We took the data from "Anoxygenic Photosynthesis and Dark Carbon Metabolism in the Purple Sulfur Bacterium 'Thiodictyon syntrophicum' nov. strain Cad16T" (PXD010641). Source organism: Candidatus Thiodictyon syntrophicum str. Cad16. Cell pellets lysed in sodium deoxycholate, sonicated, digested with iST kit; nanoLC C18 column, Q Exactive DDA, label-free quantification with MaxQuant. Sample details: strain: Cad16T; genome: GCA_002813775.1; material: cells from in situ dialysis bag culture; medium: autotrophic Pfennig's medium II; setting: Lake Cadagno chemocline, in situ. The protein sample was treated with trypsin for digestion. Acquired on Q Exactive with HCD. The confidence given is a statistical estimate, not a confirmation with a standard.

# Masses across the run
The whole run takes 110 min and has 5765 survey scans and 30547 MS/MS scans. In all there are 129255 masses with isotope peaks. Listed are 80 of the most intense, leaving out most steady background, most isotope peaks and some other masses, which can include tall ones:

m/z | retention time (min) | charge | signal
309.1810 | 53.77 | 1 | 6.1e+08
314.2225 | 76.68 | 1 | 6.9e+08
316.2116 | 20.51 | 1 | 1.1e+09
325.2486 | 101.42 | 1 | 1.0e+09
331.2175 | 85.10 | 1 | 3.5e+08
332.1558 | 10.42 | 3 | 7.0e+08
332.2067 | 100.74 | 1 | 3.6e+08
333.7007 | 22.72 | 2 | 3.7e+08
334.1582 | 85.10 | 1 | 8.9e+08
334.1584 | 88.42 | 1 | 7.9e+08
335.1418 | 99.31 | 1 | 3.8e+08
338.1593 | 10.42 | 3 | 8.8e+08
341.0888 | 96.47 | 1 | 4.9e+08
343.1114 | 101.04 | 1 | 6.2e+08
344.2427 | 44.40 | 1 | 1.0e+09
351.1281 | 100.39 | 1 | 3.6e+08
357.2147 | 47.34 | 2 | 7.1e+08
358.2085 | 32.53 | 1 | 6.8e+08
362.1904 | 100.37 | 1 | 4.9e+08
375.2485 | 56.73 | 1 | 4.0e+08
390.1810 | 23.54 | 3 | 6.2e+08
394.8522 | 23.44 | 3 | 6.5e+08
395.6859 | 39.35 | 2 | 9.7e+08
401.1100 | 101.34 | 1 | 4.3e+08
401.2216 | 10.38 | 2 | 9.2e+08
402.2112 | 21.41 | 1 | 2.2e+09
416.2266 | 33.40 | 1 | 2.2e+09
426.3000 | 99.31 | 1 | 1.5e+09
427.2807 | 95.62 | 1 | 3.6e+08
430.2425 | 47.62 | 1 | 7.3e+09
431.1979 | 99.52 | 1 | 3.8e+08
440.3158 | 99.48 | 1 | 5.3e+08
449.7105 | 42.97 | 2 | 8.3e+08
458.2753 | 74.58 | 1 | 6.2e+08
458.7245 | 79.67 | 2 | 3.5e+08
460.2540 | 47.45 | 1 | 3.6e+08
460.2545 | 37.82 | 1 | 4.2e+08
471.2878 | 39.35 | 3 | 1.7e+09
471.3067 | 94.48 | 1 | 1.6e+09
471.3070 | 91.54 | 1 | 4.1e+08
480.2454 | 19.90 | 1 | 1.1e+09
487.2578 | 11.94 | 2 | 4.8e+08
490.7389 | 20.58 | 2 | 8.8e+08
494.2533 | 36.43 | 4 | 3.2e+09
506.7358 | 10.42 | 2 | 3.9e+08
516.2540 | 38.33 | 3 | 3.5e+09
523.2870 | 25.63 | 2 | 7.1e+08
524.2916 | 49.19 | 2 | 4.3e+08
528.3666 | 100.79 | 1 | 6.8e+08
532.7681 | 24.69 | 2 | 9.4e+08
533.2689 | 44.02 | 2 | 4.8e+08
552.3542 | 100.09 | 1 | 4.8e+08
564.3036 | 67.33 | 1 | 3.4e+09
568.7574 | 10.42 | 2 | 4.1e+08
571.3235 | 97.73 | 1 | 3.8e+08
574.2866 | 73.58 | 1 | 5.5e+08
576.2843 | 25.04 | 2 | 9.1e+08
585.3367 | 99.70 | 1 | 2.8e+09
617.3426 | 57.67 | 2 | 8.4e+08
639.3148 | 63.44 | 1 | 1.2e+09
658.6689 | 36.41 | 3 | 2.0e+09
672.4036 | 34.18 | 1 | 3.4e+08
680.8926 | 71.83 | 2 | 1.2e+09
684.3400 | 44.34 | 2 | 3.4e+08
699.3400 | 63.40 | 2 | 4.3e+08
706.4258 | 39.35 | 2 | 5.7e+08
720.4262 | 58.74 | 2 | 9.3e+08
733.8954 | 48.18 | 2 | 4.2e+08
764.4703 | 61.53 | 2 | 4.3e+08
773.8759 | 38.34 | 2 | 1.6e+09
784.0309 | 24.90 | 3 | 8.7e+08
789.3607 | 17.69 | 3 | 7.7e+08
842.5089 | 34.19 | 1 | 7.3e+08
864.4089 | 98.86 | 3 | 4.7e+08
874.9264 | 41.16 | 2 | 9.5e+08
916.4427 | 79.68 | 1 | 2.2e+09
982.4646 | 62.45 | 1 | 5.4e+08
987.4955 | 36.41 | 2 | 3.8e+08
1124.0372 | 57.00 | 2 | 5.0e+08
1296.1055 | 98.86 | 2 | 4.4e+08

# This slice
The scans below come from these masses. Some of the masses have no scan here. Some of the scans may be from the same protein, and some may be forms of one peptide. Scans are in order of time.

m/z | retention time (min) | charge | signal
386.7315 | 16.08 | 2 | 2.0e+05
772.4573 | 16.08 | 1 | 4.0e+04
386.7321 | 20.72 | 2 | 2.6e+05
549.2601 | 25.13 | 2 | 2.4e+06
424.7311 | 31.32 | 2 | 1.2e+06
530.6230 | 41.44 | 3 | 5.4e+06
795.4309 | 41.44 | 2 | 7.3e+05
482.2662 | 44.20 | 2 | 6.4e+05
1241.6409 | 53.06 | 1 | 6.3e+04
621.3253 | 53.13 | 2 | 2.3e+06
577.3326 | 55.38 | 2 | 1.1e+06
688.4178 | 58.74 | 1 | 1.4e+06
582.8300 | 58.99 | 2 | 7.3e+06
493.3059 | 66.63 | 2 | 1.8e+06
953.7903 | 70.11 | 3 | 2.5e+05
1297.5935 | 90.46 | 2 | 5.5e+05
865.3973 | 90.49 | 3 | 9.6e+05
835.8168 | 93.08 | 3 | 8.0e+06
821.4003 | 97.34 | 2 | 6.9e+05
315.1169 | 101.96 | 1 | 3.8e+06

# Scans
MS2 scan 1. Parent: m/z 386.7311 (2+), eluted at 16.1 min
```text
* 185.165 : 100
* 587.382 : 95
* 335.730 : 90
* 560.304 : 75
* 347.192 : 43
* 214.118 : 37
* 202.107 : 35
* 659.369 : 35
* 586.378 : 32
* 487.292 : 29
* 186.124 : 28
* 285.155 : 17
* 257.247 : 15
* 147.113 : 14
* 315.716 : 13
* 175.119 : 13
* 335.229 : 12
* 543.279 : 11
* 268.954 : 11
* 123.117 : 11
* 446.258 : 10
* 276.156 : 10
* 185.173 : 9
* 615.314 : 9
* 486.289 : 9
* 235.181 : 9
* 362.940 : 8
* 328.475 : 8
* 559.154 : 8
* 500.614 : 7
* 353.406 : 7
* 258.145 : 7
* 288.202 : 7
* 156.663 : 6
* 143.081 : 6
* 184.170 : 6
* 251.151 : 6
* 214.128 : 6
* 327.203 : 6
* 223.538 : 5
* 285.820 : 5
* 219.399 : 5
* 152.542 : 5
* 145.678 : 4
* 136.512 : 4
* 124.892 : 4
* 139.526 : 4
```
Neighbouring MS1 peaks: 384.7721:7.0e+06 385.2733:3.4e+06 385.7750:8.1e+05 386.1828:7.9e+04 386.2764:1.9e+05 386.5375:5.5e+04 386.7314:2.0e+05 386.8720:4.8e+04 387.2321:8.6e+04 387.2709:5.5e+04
Matches:
  IVNLGEK (fairly confident, 85%)
  other (doubtful, 15%)
Assigned peaks: 147.11 y1, 276.16 y2, 446.26 y4, 560.30 y5, 659.37 y6, 327.20 b3, 258.15 y2-H2O, 543.28 y5-NH3, 185.17 a2, 285.16 internal NLG

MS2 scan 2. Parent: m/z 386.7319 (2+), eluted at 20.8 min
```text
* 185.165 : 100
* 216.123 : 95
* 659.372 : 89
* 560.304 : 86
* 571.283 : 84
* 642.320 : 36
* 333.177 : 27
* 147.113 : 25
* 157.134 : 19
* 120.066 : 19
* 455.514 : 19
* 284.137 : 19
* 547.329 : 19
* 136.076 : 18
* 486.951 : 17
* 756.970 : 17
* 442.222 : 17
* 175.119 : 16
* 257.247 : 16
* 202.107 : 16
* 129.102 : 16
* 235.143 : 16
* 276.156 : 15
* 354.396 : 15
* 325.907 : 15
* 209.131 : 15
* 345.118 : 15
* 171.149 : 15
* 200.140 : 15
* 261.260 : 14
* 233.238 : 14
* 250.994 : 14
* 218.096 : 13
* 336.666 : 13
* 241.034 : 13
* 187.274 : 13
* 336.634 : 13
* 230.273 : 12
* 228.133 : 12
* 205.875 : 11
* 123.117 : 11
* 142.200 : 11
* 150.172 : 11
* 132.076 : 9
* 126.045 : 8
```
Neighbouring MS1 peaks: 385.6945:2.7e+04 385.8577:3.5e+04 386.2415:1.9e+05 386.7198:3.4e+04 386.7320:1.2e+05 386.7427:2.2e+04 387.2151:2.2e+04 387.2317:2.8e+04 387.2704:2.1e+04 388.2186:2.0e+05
The same precursor as scan 1, but 5 min later. Shared peaks include scan 1's y1, y2, y5 and y6.
Matches:
  IVNLGEK (fairly confident, 85%)
  other (doubtful, 15%)
Assigned peaks: 147.11 y1, 276.16 y2, 333.18 y3, 560.30 y5, 659.37 y6, 129.10 y1-H2O, 185.17 a2

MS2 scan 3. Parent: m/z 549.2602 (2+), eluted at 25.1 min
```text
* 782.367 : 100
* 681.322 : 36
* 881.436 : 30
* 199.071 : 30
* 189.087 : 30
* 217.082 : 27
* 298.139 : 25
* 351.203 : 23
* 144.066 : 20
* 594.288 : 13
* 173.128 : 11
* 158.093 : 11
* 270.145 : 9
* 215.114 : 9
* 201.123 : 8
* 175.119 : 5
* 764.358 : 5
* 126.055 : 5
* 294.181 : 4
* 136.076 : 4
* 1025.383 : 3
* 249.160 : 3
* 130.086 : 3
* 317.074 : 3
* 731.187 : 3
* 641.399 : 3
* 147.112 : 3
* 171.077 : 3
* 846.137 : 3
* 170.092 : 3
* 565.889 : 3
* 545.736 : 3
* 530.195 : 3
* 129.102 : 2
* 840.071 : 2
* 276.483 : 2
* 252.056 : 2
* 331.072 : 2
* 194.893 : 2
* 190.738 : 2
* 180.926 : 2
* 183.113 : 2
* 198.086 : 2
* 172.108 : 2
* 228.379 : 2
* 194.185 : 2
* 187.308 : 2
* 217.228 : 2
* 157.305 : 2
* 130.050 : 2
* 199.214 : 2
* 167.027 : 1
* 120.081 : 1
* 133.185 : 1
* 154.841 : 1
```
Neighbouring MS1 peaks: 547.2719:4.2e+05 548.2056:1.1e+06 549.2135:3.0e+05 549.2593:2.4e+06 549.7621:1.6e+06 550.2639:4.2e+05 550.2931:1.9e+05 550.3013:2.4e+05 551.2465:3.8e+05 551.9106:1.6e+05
Matches:
  DTVTSNEGFK (confident, 99%)
Assigned peaks: 147.11 y1, 294.18 y2, 351.20 y3, 594.29 y5, 681.32 y6, 782.37 y7, 881.44 y8, 217.08 b2, 129.10 y1-H2O, 130.09 y1-NH3, 764.36 y7-H2O, 199.07 b2-H2O, 298.14 b3-H2O, 189.09 a2, 173.13 internal TV-CO, 183.11 internal TV-H2O, 201.12 internal TV, 120.08 imm F

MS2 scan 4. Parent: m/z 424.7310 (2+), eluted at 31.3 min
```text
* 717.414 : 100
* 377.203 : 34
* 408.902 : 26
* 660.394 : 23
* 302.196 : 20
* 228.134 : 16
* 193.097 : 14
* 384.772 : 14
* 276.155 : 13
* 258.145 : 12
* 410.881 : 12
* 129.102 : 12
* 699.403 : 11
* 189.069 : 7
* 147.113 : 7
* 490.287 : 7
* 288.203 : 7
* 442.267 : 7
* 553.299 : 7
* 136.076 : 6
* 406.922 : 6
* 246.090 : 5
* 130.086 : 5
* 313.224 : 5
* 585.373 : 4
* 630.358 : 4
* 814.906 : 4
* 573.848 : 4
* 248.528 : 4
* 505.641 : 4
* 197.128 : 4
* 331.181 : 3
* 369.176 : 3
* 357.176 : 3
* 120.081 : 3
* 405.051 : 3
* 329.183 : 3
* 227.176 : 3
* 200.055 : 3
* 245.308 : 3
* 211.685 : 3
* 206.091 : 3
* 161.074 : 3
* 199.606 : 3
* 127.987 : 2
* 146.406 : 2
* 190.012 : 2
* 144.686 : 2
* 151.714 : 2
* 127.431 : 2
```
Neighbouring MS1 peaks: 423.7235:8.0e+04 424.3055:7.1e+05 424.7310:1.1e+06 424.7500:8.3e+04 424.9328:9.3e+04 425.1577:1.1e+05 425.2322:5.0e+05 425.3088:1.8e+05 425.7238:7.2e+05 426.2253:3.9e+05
Matches:
  MGGLLTEK (confident, 99%)
Assigned peaks: 147.11 y1, 276.16 y2, 377.20 y3, 490.29 y4, 660.39 y6, 717.41 y7, 189.07 b2, 246.09 b3, 129.10 y1-H2O, 130.09 y1-NH3, 258.15 y2-H2O, 699.40 y7-H2O, 161.07 a2, 227.18 internal LL, 228.13 internal GGL

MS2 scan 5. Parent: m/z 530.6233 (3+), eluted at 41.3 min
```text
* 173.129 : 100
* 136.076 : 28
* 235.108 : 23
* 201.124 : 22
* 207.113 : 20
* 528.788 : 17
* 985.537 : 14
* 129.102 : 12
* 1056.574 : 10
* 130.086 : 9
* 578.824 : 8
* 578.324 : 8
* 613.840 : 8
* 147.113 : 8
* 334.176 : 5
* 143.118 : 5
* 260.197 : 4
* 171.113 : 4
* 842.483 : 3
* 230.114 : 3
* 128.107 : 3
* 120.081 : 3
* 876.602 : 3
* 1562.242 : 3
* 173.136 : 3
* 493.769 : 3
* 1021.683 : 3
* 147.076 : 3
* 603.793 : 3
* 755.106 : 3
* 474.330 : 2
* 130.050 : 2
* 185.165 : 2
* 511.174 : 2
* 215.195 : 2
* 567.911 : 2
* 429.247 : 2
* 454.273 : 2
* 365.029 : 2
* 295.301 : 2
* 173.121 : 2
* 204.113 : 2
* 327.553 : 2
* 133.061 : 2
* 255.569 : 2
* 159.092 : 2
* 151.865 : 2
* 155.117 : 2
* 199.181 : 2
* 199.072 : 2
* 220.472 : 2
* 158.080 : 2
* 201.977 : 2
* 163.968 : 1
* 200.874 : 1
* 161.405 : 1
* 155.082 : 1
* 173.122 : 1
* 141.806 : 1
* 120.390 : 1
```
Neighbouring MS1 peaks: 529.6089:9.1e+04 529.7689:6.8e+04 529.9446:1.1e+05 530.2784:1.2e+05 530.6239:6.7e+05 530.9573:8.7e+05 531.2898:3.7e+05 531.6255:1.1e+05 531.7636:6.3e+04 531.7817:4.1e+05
Matches:
  TVYAVAGSHTETLLK (confident, 99%)
Assigned peaks: 147.11 y1, 260.20 y2, 474.33 y4, 985.54 y9, 1056.57 y10, 528.79 y10^2, 578.32 y11^2, 613.84 y12^2, 201.12 b2, 129.10 y1-H2O, 130.09 y1-NH3, 173.13 a2, 143.12 internal AV-CO, 171.11 internal AV, 207.11 internal YA-CO, 235.11 internal YA, 334.18 internal VYA, 136.08 imm Y, 578.82 y11^2 13C

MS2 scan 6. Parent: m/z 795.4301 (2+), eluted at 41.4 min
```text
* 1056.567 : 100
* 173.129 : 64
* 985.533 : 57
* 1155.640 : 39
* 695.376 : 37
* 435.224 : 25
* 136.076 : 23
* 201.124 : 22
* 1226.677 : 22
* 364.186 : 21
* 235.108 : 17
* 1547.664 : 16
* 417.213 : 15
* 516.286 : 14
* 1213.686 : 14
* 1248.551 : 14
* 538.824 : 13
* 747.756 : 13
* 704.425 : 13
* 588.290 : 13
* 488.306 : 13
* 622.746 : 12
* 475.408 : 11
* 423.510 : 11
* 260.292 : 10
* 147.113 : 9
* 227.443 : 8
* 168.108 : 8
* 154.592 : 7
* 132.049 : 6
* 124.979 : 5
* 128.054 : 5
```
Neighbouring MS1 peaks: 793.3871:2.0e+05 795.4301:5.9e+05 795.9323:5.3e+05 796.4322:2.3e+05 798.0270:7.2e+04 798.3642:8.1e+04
The same neutral mass as scan 5, at another charge and at about the same time. Recurring here: that scan's b2, y1, y9 and y10.
Matches:
  TVYAVAGSHTETLLK (confident, 99%)
Assigned peaks: 147.11 y1, 704.43 y6, 985.53 y9, 1056.57 y10, 1155.64 y11, 1226.68 y12, 695.38 y13^2, 201.12 b2, 364.19 b3, 435.22 b4, 417.21 b4-H2O, 516.29 b5-H2O, 173.13 a2, 235.11 internal YA, 136.08 imm Y

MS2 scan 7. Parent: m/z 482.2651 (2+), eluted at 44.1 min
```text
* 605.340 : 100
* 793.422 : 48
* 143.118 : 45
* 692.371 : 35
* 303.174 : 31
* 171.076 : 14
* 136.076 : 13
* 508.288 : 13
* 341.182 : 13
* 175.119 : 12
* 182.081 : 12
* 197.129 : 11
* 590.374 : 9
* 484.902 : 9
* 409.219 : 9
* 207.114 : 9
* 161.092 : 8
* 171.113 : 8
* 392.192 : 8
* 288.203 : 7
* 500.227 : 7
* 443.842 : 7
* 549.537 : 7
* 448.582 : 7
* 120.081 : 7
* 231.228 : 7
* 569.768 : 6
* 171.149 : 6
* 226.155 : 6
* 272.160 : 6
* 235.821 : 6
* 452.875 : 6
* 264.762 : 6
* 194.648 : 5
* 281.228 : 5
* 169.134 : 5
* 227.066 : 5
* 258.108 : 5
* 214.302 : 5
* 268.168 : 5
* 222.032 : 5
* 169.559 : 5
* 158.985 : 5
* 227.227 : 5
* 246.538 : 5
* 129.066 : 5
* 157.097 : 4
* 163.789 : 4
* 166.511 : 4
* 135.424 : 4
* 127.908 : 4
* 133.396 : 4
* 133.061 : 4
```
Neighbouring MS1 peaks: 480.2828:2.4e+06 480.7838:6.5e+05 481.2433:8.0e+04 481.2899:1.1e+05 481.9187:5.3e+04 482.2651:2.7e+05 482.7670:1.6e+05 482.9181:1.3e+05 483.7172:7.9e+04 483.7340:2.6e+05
Matches:
  GLTSPVFSR (confident, 99%)
Assigned peaks: 175.12 y1, 409.22 y3, 508.29 y4, 605.34 y5, 303.17 y5^2, 692.37 y6, 793.42 y7, 171.11 b2, 272.16 b3, 392.19 y3-NH3, 341.18 b4-H2O, 143.12 a2, 169.13 internal PV-CO, 197.13 internal PV, 120.08 imm F

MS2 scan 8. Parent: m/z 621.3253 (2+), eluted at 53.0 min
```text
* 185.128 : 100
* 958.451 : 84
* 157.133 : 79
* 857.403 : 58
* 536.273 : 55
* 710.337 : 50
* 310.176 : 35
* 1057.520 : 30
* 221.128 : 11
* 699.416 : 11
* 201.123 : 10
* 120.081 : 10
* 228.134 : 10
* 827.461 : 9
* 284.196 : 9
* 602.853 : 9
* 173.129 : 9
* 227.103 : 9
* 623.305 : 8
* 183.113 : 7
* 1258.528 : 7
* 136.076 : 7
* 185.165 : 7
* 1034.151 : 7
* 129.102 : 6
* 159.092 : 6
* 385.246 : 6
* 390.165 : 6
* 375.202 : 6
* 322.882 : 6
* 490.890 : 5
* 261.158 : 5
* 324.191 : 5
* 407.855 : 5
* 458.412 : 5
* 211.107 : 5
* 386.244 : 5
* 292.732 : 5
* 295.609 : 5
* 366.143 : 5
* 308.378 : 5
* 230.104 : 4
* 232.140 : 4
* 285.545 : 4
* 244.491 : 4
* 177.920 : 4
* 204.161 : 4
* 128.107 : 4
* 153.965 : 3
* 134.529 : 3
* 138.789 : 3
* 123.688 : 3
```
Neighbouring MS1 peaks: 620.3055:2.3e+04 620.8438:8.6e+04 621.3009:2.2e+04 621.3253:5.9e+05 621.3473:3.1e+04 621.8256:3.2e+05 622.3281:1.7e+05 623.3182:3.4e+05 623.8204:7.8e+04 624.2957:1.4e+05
Matches:
  ALVTFSSPEYK (confident, 99%)
Assigned peaks: 310.18 y2, 536.27 y4, 623.31 y5, 710.34 y6, 857.40 y7, 958.45 y8, 1057.52 y9, 185.13 b2, 284.20 b3, 385.25 b4, 129.10 y1-H2O, 157.13 a2, 173.13 internal VT-CO, 183.11 internal VT-H2O, 201.12 internal VT, 227.10 internal PE, 390.17 internal PEY, 120.08 imm F, 136.08 imm Y

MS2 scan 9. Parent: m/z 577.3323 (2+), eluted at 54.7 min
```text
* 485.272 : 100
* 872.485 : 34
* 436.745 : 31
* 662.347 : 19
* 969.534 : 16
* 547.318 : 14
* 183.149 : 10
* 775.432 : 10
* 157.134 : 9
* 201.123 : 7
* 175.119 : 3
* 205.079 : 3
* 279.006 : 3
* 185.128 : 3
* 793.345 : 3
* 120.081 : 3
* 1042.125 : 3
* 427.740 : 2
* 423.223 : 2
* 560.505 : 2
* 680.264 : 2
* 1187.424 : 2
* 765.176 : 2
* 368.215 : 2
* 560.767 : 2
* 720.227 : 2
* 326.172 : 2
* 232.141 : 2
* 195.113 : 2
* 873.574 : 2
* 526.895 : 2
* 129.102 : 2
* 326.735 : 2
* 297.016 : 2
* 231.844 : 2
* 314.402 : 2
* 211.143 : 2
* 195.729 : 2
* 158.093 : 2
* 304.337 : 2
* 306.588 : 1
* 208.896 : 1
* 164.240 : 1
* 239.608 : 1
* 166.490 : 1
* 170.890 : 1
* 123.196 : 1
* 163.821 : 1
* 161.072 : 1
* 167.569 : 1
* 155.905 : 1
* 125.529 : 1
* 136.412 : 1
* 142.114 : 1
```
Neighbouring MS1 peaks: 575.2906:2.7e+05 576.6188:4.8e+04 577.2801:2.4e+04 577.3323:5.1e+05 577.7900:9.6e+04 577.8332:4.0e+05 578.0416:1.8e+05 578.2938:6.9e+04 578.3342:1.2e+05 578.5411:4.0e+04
Matches:
  AIPPIDTTIGR (confident, 99%)
Assigned peaks: 175.12 y1, 232.14 y2, 547.32 y5, 662.35 y6, 775.43 y7, 872.49 y8, 436.75 y8^2, 969.53 y9, 485.27 y9^2, 185.13 b2, 158.09 y1-NH3, 427.74 y8-H2O^2, 157.13 a2, 183.15 internal IP-CO, 195.11 internal PP, 211.14 internal IP, 326.17 internal PID, 423.22 internal PPID

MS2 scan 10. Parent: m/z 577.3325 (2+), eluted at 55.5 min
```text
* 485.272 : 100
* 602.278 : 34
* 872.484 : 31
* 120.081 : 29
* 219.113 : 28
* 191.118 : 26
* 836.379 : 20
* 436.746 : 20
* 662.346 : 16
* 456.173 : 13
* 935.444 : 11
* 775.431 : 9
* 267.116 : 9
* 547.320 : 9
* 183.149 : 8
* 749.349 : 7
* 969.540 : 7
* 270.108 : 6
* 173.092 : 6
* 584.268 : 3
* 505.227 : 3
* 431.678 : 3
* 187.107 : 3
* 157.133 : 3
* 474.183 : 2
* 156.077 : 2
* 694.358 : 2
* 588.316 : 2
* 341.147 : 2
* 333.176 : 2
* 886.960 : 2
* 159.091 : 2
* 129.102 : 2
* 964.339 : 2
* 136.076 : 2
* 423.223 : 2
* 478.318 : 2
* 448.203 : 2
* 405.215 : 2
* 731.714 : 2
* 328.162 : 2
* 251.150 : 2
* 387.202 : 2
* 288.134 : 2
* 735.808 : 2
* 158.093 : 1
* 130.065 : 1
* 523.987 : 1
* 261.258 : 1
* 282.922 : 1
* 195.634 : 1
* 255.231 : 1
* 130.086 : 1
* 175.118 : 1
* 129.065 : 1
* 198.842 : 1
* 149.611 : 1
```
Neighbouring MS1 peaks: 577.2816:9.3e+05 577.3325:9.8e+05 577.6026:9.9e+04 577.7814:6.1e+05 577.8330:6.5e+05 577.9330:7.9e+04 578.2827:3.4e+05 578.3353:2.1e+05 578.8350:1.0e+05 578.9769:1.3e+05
The same precursor as scan 9. Shared peaks include that scan's y1, y5, y6, y7, y8, y8^2, y9 and y9^2.
Matches:
  AIPPIDTTIGR (confident, 99%)
Assigned peaks: 175.12 y1, 547.32 y5, 662.35 y6, 775.43 y7, 872.48 y8, 436.75 y8^2, 969.54 y9, 485.27 y9^2, 158.09 y1-NH3, 157.13 a2, 423.22 internal PPID
Probably co-isolated: AFVSFPGDADK [z=2] - 219.11 b2, 333.18 y3, 405.22 b4, 448.20 y4, 505.23 y5, 602.28 y6, 749.35 y7, 836.38 y8, 935.44 y9

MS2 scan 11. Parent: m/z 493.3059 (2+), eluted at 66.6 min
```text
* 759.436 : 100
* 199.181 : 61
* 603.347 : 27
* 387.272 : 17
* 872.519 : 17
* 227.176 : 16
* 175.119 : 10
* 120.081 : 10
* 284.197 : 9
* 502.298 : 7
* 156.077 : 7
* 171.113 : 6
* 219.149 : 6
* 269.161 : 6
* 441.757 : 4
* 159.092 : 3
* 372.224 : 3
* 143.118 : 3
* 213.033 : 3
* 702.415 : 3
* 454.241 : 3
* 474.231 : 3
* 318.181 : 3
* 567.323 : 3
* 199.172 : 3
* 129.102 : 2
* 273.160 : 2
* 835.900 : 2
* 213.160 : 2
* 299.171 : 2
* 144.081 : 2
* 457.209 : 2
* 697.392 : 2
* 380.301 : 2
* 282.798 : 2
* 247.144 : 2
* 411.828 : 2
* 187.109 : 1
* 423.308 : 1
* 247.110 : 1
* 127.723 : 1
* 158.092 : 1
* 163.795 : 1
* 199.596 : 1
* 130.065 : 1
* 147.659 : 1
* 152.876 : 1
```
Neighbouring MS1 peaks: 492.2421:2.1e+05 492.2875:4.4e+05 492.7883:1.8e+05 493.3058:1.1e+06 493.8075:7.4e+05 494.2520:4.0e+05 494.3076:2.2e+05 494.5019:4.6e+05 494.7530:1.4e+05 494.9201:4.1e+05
Matches:
  LLGVTDLVR (confident, 99%)
Assigned peaks: 175.12 y1, 387.27 y3, 502.30 y4, 603.35 y5, 702.42 y6, 759.44 y7, 872.52 y8, 227.18 b2, 284.20 b3, 158.09 y1-NH3, 199.18 a2, 143.12 internal LG-CO, 171.11 internal LG, 213.16 internal LV

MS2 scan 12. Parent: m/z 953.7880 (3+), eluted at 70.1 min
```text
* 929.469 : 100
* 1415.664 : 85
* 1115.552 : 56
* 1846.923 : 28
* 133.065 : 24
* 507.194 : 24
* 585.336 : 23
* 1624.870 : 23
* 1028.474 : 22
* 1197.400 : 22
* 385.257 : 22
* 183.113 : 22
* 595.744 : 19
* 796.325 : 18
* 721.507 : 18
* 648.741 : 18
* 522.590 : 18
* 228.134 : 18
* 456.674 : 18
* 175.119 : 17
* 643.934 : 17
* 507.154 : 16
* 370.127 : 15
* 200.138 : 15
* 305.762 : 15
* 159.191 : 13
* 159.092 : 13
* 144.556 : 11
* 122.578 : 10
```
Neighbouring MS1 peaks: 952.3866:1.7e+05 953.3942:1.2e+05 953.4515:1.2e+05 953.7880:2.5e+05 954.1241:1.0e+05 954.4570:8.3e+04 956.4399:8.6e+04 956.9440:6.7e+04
Matches:
  QVVYTGTHDNNTIGGWWSEQAEPIR isolated at M+1 (leaning, 80%)
  QVVYTGTHDNN[Deamidated]TIGGWWSEQAEPIR (doubtful, 5%)
  QVVYTGTHDN[Deamidated]NTIGGWWSEQAEPIR (doubtful, 5%)
Either deamidation, or the instrument picked a heavier isotope.
Assigned peaks for the first candidate: 175.12 y1, 385.26 y3, 585.34 y5, 929.47 y8, 1115.55 y9, 1415.66 y12, 228.13 b2, 200.14 a2, 159.09 imm W

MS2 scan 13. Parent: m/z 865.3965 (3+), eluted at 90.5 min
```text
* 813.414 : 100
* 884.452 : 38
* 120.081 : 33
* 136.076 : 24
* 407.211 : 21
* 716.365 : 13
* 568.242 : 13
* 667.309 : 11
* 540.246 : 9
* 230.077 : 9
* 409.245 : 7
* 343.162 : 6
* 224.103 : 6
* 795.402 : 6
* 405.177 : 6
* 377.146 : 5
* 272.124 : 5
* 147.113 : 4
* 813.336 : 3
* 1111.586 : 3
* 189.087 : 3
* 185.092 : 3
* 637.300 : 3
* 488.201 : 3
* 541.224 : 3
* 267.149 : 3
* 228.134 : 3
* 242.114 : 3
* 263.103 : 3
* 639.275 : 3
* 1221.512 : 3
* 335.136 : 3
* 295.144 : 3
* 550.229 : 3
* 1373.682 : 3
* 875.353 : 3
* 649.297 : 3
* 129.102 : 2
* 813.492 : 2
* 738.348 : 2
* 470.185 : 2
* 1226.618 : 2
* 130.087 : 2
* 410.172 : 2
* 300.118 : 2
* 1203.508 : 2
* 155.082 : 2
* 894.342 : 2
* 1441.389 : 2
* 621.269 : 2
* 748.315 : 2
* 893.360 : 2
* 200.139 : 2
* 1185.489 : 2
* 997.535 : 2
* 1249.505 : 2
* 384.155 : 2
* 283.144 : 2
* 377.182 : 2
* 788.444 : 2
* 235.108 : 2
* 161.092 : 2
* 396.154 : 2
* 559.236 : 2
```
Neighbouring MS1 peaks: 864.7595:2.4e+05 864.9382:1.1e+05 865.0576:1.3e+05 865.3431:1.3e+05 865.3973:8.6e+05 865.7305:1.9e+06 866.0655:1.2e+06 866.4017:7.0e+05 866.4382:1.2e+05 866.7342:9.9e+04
Matches:
  STTTDANGYYFFDNLAPGSYYVK (confident, 99%)
Assigned peaks: 147.11 y1, 409.25 y3, 716.37 y6, 813.41 y7, 407.21 y7^2, 884.45 y8, 997.54 y9, 1111.59 y10, 1226.62 y11, 1373.68 y12, 189.09 b2, 748.32 b8, 1221.51 b11, 129.10 y1-H2O, 130.09 y1-NH3, 795.40 y7-H2O, 272.12 b3-H2O, 488.20 b5-H2O, 559.24 b6-H2O, 893.36 b9-H2O, 894.34 b9-NH3, 1203.51 b11-H2O, 161.09 a2, 155.08 internal PG, 200.14 internal NL-CO, 224.10 internal PGS-H2O, 228.13 internal NL, 230.08 internal DN, 235.11 internal FD-CO, 242.11 internal PGS, 263.10 internal FD, 267.15 internal FF-CO, 295.14 internal FF, 335.14 internal NGY, 343.16 internal DNL, 377.15 internal FDN, 384.16 internal GYY, 405.18 internal PGSY, 410.17 internal FFD, 568.24 internal PGSYY, 621.27 internal YYFF, 667.31 internal PGSYYV, 120.08 imm F, 136.08 imm Y

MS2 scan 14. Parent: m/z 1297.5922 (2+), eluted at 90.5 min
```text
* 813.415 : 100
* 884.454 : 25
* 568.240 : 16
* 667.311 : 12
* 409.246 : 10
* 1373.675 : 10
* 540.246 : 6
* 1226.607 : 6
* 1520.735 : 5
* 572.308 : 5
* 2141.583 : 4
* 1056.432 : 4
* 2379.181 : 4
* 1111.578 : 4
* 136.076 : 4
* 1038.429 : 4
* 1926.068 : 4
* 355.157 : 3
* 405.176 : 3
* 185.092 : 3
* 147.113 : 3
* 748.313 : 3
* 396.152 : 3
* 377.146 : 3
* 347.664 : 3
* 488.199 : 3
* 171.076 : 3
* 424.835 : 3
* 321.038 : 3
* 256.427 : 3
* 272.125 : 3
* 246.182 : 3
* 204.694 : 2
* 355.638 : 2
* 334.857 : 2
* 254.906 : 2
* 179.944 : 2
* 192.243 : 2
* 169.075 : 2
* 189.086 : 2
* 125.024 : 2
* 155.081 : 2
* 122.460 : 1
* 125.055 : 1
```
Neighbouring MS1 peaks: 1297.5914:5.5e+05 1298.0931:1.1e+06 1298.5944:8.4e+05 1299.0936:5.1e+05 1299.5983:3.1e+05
The same neutral mass as scan 13, at another charge and at about the same time. Recurring here: scan 13's b8, y1, y3, y7, y8, y10, y11 and y12.
Matches:
  STTTDANGYYFFDNLAPGSYYVK (confident, 99%)
Assigned peaks: 147.11 y1, 246.18 y2, 409.25 y3, 572.31 y4, 813.42 y7, 884.45 y8, 1111.58 y10, 1226.61 y11, 1373.68 y12, 1520.74 y13, 189.09 b2, 748.31 b8, 171.08 b2-H2O, 272.13 b3-H2O, 488.20 b5-H2O, 1056.43 b10-H2O, 155.08 internal PG, 377.15 internal FDN, 405.18 internal PGSY, 568.24 internal PGSYY, 667.31 internal PGSYYV, 136.08 imm Y

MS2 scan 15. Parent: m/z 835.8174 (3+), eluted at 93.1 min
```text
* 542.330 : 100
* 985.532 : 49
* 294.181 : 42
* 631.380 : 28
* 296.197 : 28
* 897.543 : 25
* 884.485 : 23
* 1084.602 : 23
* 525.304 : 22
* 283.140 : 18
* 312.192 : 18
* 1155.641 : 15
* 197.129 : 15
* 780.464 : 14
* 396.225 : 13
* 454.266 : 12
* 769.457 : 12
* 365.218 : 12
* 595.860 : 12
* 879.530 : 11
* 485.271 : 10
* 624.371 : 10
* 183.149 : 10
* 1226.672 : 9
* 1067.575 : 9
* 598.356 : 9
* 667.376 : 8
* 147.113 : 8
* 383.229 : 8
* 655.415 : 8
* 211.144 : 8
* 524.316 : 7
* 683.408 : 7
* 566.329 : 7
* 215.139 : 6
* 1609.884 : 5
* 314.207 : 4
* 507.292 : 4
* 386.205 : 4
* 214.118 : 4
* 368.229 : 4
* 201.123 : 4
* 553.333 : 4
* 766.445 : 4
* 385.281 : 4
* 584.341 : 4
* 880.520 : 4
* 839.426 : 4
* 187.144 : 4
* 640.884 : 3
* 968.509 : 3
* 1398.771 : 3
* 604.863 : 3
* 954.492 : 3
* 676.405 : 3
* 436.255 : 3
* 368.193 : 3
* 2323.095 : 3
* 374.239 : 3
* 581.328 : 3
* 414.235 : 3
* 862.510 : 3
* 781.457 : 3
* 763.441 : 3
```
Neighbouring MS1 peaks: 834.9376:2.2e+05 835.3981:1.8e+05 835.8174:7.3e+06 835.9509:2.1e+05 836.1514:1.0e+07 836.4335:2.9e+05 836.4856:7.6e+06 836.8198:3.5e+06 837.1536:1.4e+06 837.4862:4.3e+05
Matches:
  ITVVNASLVPLTAAAVTDNLPANIK (confident, 99%)
Assigned peaks: 147.11 y1, 374.24 y3, 542.33 y5, 655.42 y6, 769.46 y7, 884.49 y8, 985.53 y9, 1084.60 y10, 1155.64 y11, 1226.67 y12, 1398.77 y14, 215.14 b2, 314.21 b3, 598.36 b6, 897.54 b9, 525.30 y5-NH3, 968.51 y9-NH3, 1067.58 y10-NH3, 197.13 b2-H2O, 296.20 b3-H2O, 581.33 b6-NH3, 667.38 b7-H2O, 780.46 b8-H2O, 879.53 b9-H2O, 880.52 b9-NH3, 187.14 a2, 183.15 internal PL-CO, 201.12 internal TV, 211.14 internal PL, 214.12 internal VN, 283.14 internal PAN, 294.18 internal PLT-H2O, 312.19 internal PLT, 383.23 internal PLTA, 386.21 internal NASL, 396.23 internal NLPA, 414.24 internal TVVN, 454.27 internal PLTAA

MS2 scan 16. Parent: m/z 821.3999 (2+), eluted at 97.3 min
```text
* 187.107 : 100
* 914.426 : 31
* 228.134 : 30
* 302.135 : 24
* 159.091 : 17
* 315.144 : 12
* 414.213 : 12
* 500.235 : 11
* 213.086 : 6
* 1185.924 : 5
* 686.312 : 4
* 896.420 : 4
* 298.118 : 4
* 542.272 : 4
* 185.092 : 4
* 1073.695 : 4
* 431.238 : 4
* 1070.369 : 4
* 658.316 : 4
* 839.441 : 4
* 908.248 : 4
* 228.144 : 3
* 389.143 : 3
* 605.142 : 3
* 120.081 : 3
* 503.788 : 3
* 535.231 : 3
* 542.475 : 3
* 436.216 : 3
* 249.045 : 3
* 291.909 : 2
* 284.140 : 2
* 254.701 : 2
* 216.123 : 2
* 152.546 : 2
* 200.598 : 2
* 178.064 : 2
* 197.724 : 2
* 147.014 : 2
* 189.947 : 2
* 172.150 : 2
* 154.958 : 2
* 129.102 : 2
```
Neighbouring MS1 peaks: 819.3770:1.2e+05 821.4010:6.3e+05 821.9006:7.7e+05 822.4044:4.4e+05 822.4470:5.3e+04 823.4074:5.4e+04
Matches: unassigned

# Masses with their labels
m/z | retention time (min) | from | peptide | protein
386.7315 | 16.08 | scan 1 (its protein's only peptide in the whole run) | IVNLGEK | Exoribonuclease II (A0A2K8U4V9) (rests on one peptide)
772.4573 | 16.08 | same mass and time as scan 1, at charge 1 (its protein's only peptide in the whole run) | IVNLGEK | Exoribonuclease II (A0A2K8U4V9) (rests on one peptide)
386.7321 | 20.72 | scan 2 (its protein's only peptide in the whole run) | IVNLGEK | Exoribonuclease II (A0A2K8U4V9) (rests on one peptide)
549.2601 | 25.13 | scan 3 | DTVTSNEGFK | DUF11 domain-containing protein (A0A2K8U5U5)
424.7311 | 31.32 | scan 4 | MGGLLTEK | Ferredoxin (A0A2K8U3N7)
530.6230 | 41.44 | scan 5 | TVYAVAGSHTETLLK | Ferredoxin (A0A2K8U3N7)
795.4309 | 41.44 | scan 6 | TVYAVAGSHTETLLK | Ferredoxin (A0A2K8U3N7)
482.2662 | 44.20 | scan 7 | GLTSPVFSR | DUF11 domain-containing protein (A0A2K8U5U5)
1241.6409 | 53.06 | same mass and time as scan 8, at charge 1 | ALVTFSSPEYK | Ferredoxin (A0A2K8U3N7)
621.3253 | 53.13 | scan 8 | ALVTFSSPEYK | Ferredoxin (A0A2K8U3N7)
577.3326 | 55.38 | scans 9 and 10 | AIPPIDTTIGR | DUF11 domain-containing protein (A0A2K8U5U5)
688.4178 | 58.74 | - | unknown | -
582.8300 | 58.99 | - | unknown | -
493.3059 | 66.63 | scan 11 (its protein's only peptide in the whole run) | LLGVTDLVR | 4-alpha-glucanotransferase (A0A2K8U1V4) (rests on one peptide)
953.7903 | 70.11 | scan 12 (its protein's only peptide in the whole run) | QVVYTGTHDNNTIGGWWSEQAEPIR isolated at M+1 (uncertain) | 4-alpha-glucanotransferase (A0A2K8U1V4) (rests on one peptide)
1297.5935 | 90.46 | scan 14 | STTTDANGYYFFDNLAPGSYYVK | DUF11 domain-containing protein (A0A2K8U5U5)
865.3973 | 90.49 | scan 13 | STTTDANGYYFFDNLAPGSYYVK | DUF11 domain-containing protein (A0A2K8U5U5)
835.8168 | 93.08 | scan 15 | ITVVNASLVPLTAAAVTDNLPANIK | DUF11 domain-containing protein (A0A2K8U5U5)
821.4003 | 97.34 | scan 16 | unknown | -
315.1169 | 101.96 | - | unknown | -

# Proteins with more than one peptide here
- Scans 3, 7, 9, 10, 13, 14 and 15: 5 peptides of DUF11 domain-containing protein (THSYN_08315, A0A2K8U5U5, Candidatus Thiodictyon). These scans cover residues 75-99, 332-340, 588-598, 1132-1141 and 1457-1479 of its 1622 residues.
- Scans 4, 5, 6 and 8: 3 peptides of Ferredoxin (THSYN_04000, A0A2K8U3N7, Candidatus Thiodictyon). These scans cover residues 2-12, 15-29 and 64-71 of its 116 residues.
- Scans 11 and 12: 2 peptides of 4-alpha-glucanotransferase (THSYN_00315, A0A2K8U1V4, Candidatus Thiodictyon). These scans cover residues 284-292 and 391-415 of its 505 residues.